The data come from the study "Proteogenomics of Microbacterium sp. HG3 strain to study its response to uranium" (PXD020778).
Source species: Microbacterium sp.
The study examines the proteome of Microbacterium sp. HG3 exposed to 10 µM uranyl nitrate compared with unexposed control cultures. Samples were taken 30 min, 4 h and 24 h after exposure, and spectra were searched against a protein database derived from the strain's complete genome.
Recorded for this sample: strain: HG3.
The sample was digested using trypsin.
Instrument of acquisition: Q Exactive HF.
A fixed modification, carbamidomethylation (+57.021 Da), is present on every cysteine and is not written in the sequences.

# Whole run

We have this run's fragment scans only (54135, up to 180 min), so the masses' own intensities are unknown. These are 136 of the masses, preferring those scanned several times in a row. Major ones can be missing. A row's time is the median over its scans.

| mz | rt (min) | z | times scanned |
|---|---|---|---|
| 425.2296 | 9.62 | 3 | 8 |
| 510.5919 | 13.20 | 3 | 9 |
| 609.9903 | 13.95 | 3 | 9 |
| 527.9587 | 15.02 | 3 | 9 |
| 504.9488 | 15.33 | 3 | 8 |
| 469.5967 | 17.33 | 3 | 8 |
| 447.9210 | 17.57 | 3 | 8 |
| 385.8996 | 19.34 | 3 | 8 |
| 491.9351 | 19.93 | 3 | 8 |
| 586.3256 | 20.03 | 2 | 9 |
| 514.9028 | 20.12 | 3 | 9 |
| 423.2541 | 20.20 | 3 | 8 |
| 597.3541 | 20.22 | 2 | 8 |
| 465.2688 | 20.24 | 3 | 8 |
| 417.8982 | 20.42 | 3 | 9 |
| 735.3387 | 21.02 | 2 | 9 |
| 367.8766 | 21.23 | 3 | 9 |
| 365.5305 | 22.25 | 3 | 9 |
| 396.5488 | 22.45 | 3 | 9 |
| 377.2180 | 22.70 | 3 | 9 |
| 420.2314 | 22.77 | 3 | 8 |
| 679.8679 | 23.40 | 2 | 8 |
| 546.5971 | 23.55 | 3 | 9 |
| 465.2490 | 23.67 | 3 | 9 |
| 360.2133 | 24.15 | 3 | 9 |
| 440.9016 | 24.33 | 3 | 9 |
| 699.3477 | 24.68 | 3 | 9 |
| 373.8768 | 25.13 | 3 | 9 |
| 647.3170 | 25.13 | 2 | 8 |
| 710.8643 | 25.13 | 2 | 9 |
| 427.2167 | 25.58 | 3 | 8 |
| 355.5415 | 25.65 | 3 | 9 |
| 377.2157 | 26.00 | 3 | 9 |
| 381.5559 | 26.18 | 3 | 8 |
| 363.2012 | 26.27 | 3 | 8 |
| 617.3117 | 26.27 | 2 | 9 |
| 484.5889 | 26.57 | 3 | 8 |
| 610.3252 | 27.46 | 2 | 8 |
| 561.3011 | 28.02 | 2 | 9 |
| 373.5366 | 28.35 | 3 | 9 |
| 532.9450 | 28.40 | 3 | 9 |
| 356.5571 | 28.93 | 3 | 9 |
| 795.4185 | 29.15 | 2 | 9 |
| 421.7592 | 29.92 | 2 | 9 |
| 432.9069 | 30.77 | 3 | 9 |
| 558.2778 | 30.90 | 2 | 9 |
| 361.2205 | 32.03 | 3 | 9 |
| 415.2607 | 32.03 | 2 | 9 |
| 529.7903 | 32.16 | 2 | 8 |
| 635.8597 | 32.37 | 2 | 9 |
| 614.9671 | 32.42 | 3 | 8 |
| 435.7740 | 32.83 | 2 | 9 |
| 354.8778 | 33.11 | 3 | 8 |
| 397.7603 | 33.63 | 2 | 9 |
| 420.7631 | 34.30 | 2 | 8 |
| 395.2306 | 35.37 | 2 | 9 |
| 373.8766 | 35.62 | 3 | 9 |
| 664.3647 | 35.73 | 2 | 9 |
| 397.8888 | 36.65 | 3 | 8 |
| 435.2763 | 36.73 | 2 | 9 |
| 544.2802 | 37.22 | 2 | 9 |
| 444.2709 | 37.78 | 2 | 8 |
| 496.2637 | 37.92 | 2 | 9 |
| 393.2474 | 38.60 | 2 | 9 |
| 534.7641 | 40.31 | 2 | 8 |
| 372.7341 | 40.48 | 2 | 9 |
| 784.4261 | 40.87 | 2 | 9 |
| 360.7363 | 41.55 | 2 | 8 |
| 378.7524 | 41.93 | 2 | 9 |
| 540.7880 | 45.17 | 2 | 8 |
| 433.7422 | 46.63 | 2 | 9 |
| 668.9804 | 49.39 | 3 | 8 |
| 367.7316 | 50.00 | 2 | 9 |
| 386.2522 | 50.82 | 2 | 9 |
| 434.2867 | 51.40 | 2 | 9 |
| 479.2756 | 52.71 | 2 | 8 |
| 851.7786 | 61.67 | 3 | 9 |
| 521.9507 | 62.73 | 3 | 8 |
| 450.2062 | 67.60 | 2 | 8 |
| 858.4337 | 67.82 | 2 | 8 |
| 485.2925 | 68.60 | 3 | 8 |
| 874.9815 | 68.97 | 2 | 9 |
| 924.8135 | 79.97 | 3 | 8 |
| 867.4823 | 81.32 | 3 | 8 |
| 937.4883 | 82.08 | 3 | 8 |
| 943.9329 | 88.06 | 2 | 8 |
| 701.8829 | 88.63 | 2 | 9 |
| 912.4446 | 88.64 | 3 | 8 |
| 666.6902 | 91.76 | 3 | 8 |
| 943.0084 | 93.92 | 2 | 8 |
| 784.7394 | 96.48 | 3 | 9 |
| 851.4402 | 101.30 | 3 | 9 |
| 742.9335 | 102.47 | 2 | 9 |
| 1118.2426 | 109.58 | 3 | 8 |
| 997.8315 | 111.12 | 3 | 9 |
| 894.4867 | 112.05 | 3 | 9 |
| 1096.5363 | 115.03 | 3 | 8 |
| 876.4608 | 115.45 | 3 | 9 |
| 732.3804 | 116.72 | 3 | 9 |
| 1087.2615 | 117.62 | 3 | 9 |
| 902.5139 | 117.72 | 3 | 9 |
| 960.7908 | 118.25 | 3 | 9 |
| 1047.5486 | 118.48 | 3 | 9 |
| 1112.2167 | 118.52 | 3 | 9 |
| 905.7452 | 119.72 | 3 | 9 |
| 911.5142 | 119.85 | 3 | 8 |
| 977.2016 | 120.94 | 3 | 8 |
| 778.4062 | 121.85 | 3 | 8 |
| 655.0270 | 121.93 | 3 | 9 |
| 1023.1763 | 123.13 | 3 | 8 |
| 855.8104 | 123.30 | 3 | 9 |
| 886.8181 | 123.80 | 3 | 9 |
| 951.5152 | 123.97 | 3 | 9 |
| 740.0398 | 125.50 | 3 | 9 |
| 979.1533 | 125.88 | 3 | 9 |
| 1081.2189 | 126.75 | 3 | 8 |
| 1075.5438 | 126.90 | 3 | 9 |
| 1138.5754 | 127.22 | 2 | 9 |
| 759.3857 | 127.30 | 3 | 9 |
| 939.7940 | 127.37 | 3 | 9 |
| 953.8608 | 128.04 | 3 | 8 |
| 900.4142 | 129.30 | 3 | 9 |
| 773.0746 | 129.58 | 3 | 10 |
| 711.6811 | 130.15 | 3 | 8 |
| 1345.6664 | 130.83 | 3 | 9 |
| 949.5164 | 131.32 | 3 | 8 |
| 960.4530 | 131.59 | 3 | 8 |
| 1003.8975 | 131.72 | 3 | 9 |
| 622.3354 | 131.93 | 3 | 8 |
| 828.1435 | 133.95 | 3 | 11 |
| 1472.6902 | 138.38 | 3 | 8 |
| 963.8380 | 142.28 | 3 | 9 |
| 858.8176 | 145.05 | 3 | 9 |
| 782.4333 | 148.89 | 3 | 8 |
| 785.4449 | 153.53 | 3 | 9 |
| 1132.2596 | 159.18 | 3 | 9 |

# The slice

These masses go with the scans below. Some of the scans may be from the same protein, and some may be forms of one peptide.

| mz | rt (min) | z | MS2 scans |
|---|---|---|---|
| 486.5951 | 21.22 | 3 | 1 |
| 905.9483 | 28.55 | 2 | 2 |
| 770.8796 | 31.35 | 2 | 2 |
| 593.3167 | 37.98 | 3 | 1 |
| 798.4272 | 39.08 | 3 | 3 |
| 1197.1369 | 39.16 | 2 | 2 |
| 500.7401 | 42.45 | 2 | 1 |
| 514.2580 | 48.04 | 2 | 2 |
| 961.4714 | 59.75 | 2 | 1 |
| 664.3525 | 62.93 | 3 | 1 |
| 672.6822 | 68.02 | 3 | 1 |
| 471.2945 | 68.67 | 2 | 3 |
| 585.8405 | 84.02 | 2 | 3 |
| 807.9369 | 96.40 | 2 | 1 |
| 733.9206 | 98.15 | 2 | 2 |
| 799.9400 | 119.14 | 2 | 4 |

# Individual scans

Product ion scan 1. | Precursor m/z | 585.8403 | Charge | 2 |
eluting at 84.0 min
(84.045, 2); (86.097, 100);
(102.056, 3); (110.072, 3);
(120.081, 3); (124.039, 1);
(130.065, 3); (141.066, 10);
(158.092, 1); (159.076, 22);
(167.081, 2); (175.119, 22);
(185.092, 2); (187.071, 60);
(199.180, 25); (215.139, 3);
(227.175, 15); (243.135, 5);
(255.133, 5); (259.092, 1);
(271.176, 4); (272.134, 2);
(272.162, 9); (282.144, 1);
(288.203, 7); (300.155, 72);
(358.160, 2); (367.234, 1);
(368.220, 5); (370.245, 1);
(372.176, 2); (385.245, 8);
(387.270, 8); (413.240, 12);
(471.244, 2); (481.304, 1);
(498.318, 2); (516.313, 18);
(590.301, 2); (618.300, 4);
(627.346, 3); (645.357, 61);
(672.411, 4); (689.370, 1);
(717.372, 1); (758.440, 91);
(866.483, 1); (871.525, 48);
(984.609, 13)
Fragment assignments: y1 +R at 175.119, y2 +I at 288.203, y3 +V at 387.270, y4 +E at 516.313, y5 +E at 645.357, y6 +I at 758.440, y7 +L at 871.525, y8 +L at 984.609, b2 +GE at 187.071, b3 +L at 300.155, b4 +L at 413.240, y1-NH3 at 158.092, y2-NH3 at 271.176, y3-NH3 at 370.245, y5-H2O at 627.346, b3-H2O at 282.144, a2 at 159.076, a3 at 272.162, a4 at 385.245, int. LL-CO at 199.180, int. EL-CO at 215.139, int. LL at 227.175, int. EL at 243.135, int. EE at 259.092, int. EEV at 358.160, int. IEE at 372.176, int. IEEV at 471.244, imm. E-H2O at 84.045, imm. L/I at 86.097, imm. E at 102.056
Best hit: GELLIEEVIR
Chance of being right: 0.99

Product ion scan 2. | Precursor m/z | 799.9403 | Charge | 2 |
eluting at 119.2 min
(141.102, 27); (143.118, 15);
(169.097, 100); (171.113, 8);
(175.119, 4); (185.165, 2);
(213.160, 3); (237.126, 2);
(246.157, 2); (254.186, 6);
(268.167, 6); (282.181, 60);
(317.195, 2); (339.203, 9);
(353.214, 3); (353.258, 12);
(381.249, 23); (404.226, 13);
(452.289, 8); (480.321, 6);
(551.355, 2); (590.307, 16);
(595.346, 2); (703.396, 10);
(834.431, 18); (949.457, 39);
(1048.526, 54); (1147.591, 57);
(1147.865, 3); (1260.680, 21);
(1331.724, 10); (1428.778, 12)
Fragment assignments: y1 +R at 175.119, y2 +A at 246.157, y3 +A at 317.195, y4 +S at 404.226, y5 +W at 590.307, y6 +L at 703.396, y7 +M at 834.431, y8 +D at 949.457, y9 +V at 1048.526, y10 +V at 1147.591, y11 +I at 1260.680, y12 +A at 1331.724, y13 +P at 1428.778, b2 +AV at 171.113, b3 +P at 268.167, b4 +A at 339.203, b5 +I at 452.289, b6 +V at 551.355, a2 at 143.118, int. PA-CO at 141.102, int. PA at 169.097, int. IV-CO at 185.165, int. IV at 213.160, int. PAI at 282.181, int. VPAI at 381.249, int. PAIVV at 480.321, int. PAIVVD at 595.346
Best hit: AVPAIVVDMLWSAAR
Chance of being right: 0.99

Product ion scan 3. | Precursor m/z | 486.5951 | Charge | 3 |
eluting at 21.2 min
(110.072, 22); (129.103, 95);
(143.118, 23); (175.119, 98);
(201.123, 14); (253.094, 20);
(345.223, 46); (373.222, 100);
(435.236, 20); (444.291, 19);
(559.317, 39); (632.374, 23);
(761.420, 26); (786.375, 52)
Fragment assignments: y1 +R at 175.119, y3 +PT at 373.222, y5 +SV at 559.317, b7 at 786.375, int. LS at 201.123
Best hit: GRVQETDLSVPTR
Chance of being right: 0.90
Further peaks fit a co-eluting peptide: KMKPVIESTVGIR (3+), giving y3 at 345.223, y4 at 444.291, y6 at 632.374, y7 at 761.420

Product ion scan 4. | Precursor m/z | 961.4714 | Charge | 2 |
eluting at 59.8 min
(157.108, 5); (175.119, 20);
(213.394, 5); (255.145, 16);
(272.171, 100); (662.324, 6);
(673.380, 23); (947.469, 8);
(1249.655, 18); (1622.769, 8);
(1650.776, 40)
Fragment assignments: y1 +R at 175.119, y2 +P at 272.171, y5 +NFE at 662.324, y7 +RE at 947.469, b15 at 1650.776, y1-H2O at 157.108, y2-NH3 at 255.145
Best hit: GIPTSGFLSDRENFEPR
Chance of being right: 0.45
Other candidates: GIPSSGFLTDRENFEPR (confidence 0.45)
More than one sequence is compatible with the scan.

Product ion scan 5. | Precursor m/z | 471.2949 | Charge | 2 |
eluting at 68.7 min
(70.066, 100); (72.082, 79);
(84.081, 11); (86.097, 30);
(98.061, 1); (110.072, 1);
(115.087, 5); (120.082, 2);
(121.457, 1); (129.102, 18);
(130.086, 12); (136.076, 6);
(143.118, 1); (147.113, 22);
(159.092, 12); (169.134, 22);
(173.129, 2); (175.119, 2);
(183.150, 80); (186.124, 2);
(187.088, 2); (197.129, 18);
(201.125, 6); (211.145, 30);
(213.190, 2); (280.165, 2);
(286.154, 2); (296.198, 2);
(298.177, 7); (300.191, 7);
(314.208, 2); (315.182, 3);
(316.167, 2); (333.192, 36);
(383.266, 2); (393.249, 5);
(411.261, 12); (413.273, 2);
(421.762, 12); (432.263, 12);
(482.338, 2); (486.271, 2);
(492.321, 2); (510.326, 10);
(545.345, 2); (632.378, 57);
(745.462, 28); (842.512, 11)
Fragment assignments: y1 +K at 147.113, y2 +W at 333.192, y3 +V at 432.263, y4 +L at 545.345, y5 +S at 632.378, y6 +I at 745.462, y7 +P at 842.512, y7^2 at 421.762, b2 +VP at 197.129, b5 +ISL at 510.326, y1-H2O at 129.102, y1-NH3 at 130.086, y2-H2O at 315.182, y2-NH3 at 316.167, b5-H2O at 492.321, a2 at 169.134, a5 at 482.338, int. IS-CO at 173.129, int. PI-CO at 183.150, int. IS at 201.125, int. PI at 211.145, int. PIS-H2O at 280.165, int. VW at 286.154, int. ISL-H2O at 296.198, int. PIS at 298.177, int. SLV at 300.191, int. ISL at 314.208, int. PISL at 411.261, int. ISLV at 413.273, int. SLVW at 486.271, imm. P at 70.066, imm. V at 72.082, imm. K-NH3 at 84.081, imm. L/I at 86.097, imm. W at 159.092
Best hit: VPISLVWK
Chance of being right: 0.99

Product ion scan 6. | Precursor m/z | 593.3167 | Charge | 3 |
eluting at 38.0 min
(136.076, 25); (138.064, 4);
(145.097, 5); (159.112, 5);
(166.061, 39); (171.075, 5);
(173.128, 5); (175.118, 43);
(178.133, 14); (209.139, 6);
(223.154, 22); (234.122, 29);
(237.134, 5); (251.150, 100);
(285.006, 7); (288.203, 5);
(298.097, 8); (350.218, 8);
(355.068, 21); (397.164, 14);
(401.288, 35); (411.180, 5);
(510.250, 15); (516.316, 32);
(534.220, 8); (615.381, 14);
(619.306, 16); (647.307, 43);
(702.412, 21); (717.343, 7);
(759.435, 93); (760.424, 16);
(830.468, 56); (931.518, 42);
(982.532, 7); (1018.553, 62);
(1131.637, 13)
Fragment assignments: y1 +R at 175.118, y2 +I at 288.203, y3 +I at 401.288, y4 +D at 516.316, y5 +V at 615.381, y6 +S at 702.412, y7 +G at 759.435, y8 +A at 830.468, y9 +T at 931.518, y10 +S at 1018.553, y11 +L at 1131.637, b2 +LH at 251.150, b3 +V at 350.218, b4 +C at 510.250, b5 +H at 647.307, a2 at 223.154, int. HV-CO at 209.139, int. HV at 237.134, int. CH at 298.097, int. HVC at 397.164, int. CHL at 411.180, int. HVCH at 534.220
Best hit: LHVCHLSTAGSVDIIR
Chance of being right: 0.99

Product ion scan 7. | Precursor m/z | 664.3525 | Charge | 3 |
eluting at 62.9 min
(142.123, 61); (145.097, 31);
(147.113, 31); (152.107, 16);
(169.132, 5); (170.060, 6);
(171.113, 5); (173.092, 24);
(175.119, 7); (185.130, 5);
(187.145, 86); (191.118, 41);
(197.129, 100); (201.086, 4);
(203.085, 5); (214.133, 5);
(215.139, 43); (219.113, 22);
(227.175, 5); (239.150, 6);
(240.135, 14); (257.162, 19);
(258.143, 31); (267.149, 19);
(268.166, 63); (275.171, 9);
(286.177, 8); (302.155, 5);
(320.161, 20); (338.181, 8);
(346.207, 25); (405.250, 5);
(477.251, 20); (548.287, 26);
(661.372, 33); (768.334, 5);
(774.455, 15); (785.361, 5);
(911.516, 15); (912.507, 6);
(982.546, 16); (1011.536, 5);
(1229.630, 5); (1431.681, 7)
Fragment assignments: y1 +K at 147.113, y2 +Q at 275.171, y3 +A at 346.207, y4 +M at 477.251, y5 +A at 548.287, y6 +L at 661.372, y7 +I at 774.455, y8 +H at 911.516, y9 +A at 982.546, b2 +IT at 215.139, b3 +A at 286.177, y2-H2O at 257.162, y2-NH3 at 258.143, b2-H2O at 197.129, b3-H2O at 268.166, a2 at 187.145, int. TA-CO at 145.097, int. TA at 173.092, int. LA at 185.130, int. AF-CO at 191.118, int. AM at 203.085, int. AF at 219.113, int. IL at 227.175, int. TAF at 320.161
Best hit: ITAFFDGEKAHILAMAQK
Chance of being right: 0.99

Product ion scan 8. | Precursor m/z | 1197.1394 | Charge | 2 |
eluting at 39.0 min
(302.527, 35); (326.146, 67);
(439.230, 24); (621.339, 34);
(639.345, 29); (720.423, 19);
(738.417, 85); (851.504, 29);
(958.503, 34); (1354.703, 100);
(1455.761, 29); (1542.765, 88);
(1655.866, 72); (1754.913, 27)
Fragment assignments: y10 at 958.503, y14 at 1354.703, y15 +T at 1455.761, y16 +S at 1542.765, y17 +L at 1655.866, y18 +V at 1754.913, b3 +TSH at 326.146, b4 +I at 439.230, b6 +TV at 639.345, b7 +V at 738.417, b8 +L at 851.504, b6-H2O at 621.339
Best hit: TSHITVVLSTPEVAPAAAGDSNKK
Chance of being right: 0.90

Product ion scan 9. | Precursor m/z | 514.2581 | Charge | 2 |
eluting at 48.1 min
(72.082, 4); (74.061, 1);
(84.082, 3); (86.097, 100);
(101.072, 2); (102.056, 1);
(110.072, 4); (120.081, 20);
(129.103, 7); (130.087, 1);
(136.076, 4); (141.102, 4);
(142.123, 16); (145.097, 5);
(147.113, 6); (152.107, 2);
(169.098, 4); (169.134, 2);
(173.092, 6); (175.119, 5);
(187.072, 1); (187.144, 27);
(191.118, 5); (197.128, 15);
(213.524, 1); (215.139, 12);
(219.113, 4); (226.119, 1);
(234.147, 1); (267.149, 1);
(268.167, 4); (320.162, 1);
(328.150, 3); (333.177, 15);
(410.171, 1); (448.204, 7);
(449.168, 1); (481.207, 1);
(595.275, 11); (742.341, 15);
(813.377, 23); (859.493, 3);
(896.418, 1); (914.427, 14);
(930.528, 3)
Fragment assignments: y1 +K at 147.113, y3 +GE at 333.177, y4 +D at 448.204, y5 +F at 595.275, y6 +F at 742.341, y7 +A at 813.377, y8 +T at 914.427, b2 +IT at 215.139, y1-H2O at 129.103, y1-NH3 at 130.087, y8-H2O at 896.418, b2-H2O at 197.128, b3-H2O at 268.167, a2 at 187.144, int. TA-CO at 145.097, int. TA at 173.092, int. GE at 187.072, int. AF-CO at 191.118, int. AF at 219.113, int. TAF at 320.162, int. FFD at 410.171, int. FDGE at 449.168, int. AFFD at 481.207, imm. T at 74.061, imm. K-NH3 at 84.082, imm. L/I at 86.097, imm. E at 102.056, imm. F at 120.081
Best hit: ITAFFDGEK
Chance of being right: 0.99

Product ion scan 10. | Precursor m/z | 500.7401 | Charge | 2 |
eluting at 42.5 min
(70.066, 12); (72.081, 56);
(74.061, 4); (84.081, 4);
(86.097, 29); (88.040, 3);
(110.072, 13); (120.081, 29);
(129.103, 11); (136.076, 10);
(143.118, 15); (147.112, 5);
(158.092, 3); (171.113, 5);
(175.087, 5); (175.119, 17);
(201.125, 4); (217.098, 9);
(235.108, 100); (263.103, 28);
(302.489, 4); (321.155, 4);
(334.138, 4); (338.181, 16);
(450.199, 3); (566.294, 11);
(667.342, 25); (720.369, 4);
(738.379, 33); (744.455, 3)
Fragment assignments: y1 +R at 175.119, y2 +Y at 338.181, y4 +VE at 566.294, y5 +T at 667.342, y6 +A at 738.379, b2 +DF at 263.103, b3 +A at 334.138, y1-NH3 at 158.092, y2-NH3 at 321.155, y3-NH3 at 450.199, y6-H2O at 720.369, a1 at 88.040, a2 at 235.108, int. TV at 201.125, imm. V at 72.081, imm. T at 74.061, imm. F at 120.081, imm. Y at 136.076
Best hit: DFATVEYR
Chance of being right: 0.99

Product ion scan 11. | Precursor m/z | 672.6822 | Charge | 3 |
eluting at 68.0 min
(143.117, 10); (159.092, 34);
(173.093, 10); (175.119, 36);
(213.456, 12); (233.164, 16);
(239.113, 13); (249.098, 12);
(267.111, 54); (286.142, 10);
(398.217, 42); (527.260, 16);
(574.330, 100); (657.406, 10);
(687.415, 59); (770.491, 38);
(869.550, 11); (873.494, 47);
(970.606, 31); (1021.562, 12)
Fragment assignments: y1 +R at 175.119, y6 at 574.330, y7 +L at 687.415, y8 +W at 873.494, b3 +LFH at 398.217, b4 +E at 527.260, a2 at 233.164, int. HE-CO at 239.113, int. HE-H2O at 249.098, int. HE at 267.111, imm. W at 159.092
Best hit: LFHEPDEKFWLGAGITR
Chance of being right: 0.90

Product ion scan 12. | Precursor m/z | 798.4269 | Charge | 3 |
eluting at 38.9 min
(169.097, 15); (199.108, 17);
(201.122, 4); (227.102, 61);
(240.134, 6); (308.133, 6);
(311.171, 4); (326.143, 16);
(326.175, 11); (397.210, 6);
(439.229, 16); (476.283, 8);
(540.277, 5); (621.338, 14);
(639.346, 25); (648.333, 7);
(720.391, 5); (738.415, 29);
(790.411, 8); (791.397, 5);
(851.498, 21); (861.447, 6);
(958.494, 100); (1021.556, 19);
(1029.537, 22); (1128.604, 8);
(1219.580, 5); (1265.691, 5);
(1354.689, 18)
Same neutral mass as scan 8, in a different charge state and at about the same time. The peaks in common include that scan's b3, b4, b6, b7, b8, y10 and y14.
Fragment assignments: y4 at 476.283, y6 +GD at 648.333, y8 +AA at 790.411, y9 +A at 861.447, y10 +P at 958.494, y11 +A at 1029.537, y12 +V at 1128.604, y14 +PE at 1354.689, b3 +TSH at 326.143, b4 +I at 439.229, b5 +T at 540.277, b6 +V at 639.346, b7 +V at 738.415, b8 +L at 851.498, b12 at 1265.691, b3-H2O at 308.133, b6-H2O at 621.338, b6-H2O^2 at 311.171, b7-H2O at 720.391, b10-H2O at 1021.556, int. AP at 169.097, int. TP at 199.108, int. TV at 201.122, int. PE at 227.102, int. APA at 240.134, int. PEVA at 397.210
Best hit: TSHITVVLSTPEVAPAAAGDSNKK
Chance of being right: 0.99

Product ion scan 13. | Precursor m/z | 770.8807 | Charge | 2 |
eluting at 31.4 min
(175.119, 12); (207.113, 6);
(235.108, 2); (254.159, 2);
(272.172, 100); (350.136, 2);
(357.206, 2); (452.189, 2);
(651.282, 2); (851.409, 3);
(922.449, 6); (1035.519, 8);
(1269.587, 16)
Fragment assignments: y1 +R at 175.119, y2 +P at 272.172, y7 at 851.409, y8 +A at 922.449, b2 +SF at 235.108, b3 +D at 350.136, b12 at 1269.587, y2-H2O at 254.159, a2 at 207.113, int. HAQD at 452.189
Best hit: SFDGVIAQHAQDPR
Chance of being right: 0.99

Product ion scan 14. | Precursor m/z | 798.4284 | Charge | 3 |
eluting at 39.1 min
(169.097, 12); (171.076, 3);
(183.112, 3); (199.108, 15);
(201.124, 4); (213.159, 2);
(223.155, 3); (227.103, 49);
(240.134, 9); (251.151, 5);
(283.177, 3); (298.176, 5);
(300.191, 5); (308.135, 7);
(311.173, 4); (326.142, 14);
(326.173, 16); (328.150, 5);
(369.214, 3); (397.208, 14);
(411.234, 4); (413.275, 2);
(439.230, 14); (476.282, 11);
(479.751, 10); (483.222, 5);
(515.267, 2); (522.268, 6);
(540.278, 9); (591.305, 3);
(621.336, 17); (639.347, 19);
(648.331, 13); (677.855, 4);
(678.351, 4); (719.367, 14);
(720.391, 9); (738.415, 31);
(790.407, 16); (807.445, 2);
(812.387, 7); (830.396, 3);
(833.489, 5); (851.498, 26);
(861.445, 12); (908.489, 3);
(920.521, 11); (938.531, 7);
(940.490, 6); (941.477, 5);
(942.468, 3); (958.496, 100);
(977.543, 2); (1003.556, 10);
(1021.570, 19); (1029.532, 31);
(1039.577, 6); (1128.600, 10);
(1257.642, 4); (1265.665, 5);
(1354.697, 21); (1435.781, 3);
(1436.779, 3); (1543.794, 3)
The same neutral mass as scan 8, in a different charge state and at about the same time. The peaks in common include that scan's b3, b4, b6, b7, b8, y10 and y14.
Fragment assignments: y4 at 476.282, y5 +D at 591.305, y6 +G at 648.331, y7 +A at 719.367, y8 +A at 790.407, y9 +A at 861.445, y10 +P at 958.496, y10^2 at 479.751, y11 +A at 1029.532, y11^2 at 515.267, y12 +V at 1128.600, y13 +E at 1257.642, y14 +P at 1354.697, y14^2 at 677.855, b3 +TSH at 326.142, b4 +I at 439.230, b5 +T at 540.278, b6 +V at 639.347, b7 +V at 738.415, b8 +L at 851.498, b9 +S at 938.531, b10 +T at 1039.577, b12 +PE at 1265.665, b14 +VA at 1435.781, y10-H2O at 940.490, b2-H2O at 171.076, b3-H2O at 308.135, b5-H2O at 522.268, b6-H2O at 621.336, b6-H2O^2 at 311.173, b8-H2O at 833.489, b9-H2O at 920.521, b10-H2O at 1021.570, a4 at 411.234, int. AP at 169.097, int. TV-H2O at 183.112, int. TP at 199.108, int. TV at 201.124, int. VL at 213.159, int. HI-CO at 223.155, int. PE at 227.103, int. APA at 240.134, int. HI at 251.151, int. TVV at 300.191, int. PEV at 326.173, int. TPE at 328.150, int. PEVA at 397.208, int. ITVV at 413.275, int. PAAAGD at 483.222, y14^2+i at 678.351, b14+i at 1436.779
Best hit: TSHITVVLSTPEVAPAAAGDSNKK
Chance of being right: 0.99

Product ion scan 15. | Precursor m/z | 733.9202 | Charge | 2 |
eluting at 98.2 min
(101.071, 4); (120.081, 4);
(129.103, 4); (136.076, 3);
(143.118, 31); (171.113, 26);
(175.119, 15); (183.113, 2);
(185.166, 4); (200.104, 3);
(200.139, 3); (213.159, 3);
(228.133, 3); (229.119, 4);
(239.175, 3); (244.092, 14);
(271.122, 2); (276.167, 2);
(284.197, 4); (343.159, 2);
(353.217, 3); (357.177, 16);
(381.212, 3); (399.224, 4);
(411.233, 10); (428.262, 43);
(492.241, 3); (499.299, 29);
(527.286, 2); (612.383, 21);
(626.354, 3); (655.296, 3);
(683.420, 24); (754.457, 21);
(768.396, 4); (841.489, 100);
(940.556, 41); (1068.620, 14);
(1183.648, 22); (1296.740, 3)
Fragment assignments: y1 +R at 175.119, y4 +PGV at 428.262, y5 +A at 499.299, y6 +L at 612.383, y7 +A at 683.420, y8 +A at 754.457, y9 +S at 841.489, y10 +V at 940.556, y11 +Q at 1068.620, y12 +D at 1183.648, b2 +GI at 171.113, b3 +L at 284.197, b4 +D at 399.224, b5 +Q at 527.286, b6 +V at 626.354, y4-NH3 at 411.233, b4-H2O at 381.212, a2 at 143.118, int. QV-CO at 200.139, int. QV at 228.133, int. LD at 229.119, int. DQ at 244.092, int. DQV at 343.159, int. ALAP at 353.217, int. LDQ at 357.177, imm. Q at 101.071
Best hit: GILDQVSAALAPGVR
Chance of being right: 0.99

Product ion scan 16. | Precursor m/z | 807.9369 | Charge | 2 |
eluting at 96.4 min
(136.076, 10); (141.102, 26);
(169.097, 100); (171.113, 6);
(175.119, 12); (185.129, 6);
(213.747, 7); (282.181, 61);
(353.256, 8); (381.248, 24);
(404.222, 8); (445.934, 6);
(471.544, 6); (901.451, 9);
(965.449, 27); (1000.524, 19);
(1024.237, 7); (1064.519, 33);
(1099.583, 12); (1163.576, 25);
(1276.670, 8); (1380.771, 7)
Relative to scan 2, this peptide measures about 15.99 Da heavier. The peaks in common include scan 2's b2, y1 and y4. Moved by the same mass: that scan's y8 to 965.449, y9 to 1064.519, y10 to 1163.576, y11 to 1276.670.
Fragment assignments: y1 +R at 175.119, y4 +SAA at 404.222, y8 at 965.449, y9 +V at 1064.519, y10 +V at 1163.576, y11 +I at 1276.670, b2 +AV at 171.113, y8-CH4SO at 901.451, y9-CH4SO at 1000.524, y10-CH4SO at 1099.583, int. PAI at 282.181, int. VPAI at 381.248
Best hit: AVPAIVVDM[Oxidation]LWSAAR
Chance of being right: 0.99

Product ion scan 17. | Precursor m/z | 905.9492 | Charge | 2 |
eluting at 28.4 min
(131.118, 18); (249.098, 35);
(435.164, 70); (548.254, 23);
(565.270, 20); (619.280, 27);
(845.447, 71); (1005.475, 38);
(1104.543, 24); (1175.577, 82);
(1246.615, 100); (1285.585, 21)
Fragment assignments: y8 at 845.447, y9 +C at 1005.475, y10 +V at 1104.543, y11 +A at 1175.577, y12 +A at 1246.615, b5 at 565.270, b2-NH3 at 249.098, b4-NH3 at 435.164, b6-NH3 at 619.280
Best hit: QHDALAAVCPGTVNTTR
Chance of being right: 0.90

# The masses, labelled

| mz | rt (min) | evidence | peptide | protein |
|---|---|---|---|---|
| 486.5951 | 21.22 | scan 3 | GRVQETDLSVPTR | S9 family peptidase (A0AAJ5SJN0) |
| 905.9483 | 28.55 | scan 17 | QHDALAAVCPGTVNTTR | Flagellar biosynthesis protein (A0AAD4A0D7) |
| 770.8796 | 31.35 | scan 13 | SFDGVIAQHAQDPR | pyrC |
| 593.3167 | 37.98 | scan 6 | LHVCHLSTAGSVDIIR | pyrC |
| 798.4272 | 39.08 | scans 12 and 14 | TSHITVVLSTPEVAPAAAGDSNKK | - |
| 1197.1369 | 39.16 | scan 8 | TSHITVVLSTPEVAPAAAGDSNKK | - |
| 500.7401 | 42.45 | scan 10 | DFATVEYR | S9 family peptidase (A0AAJ5SJN0) |
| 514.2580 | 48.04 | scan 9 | ITAFFDGEK | Flagellar biosynthesis protein (A0AAD4A0D7) |
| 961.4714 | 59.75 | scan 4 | GIPTSGFLSDRENFEPR (only a guess) | UPF0182 protein F6W70_05645 (A0AAD3ZZE3), if the peptide is right |
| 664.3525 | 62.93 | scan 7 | ITAFFDGEKAHILAMAQK | Flagellar biosynthesis protein (A0AAD4A0D7) |
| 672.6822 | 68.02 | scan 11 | LFHEPDEKFWLGAGITR | S9 family peptidase (A0AAJ5SJN0) |
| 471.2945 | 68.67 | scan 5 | VPISLVWK | S9 family peptidase (A0AAJ5SJN0) |
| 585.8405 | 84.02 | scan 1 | GELLIEEVIR | Flagellar biosynthesis protein (A0AAD4A0D7) |
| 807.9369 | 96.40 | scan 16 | AVPAIVVDM[Oxidation]LWSAAR | Flagellar biosynthesis protein (A0AAD4A0D7) |
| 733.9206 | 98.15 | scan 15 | GILDQVSAALAPGVR | - |
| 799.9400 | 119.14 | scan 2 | AVPAIVVDMLWSAAR | Flagellar biosynthesis protein (A0AAD4A0D7) |

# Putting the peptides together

- Scans 1, 2, 7, 9, 16 and 17: 5 peptides of Flagellar biosynthesis protein (F6W70_08915, A0AAD4A0D7, Microbacterium maritypicum). These scans cover residues 39-53 and 173-217 of its 338 residues.
- Scans 3, 5, 10 and 11: 4 peptides of S9 family peptidase (PWF71_09785, A0AAJ5SJN0, Microbacterium maritypicum). These scans cover residues 67-79, 225-241, 341-348 and 445-452 of its 699 residues.
- Scans 6 and 13: 2 peptides of Dihydroorotase (pyrC, A0AAD3X5H9, Microbacterium maritypicum). These scans cover residues 170-183 and 227-242 of its 434 residues.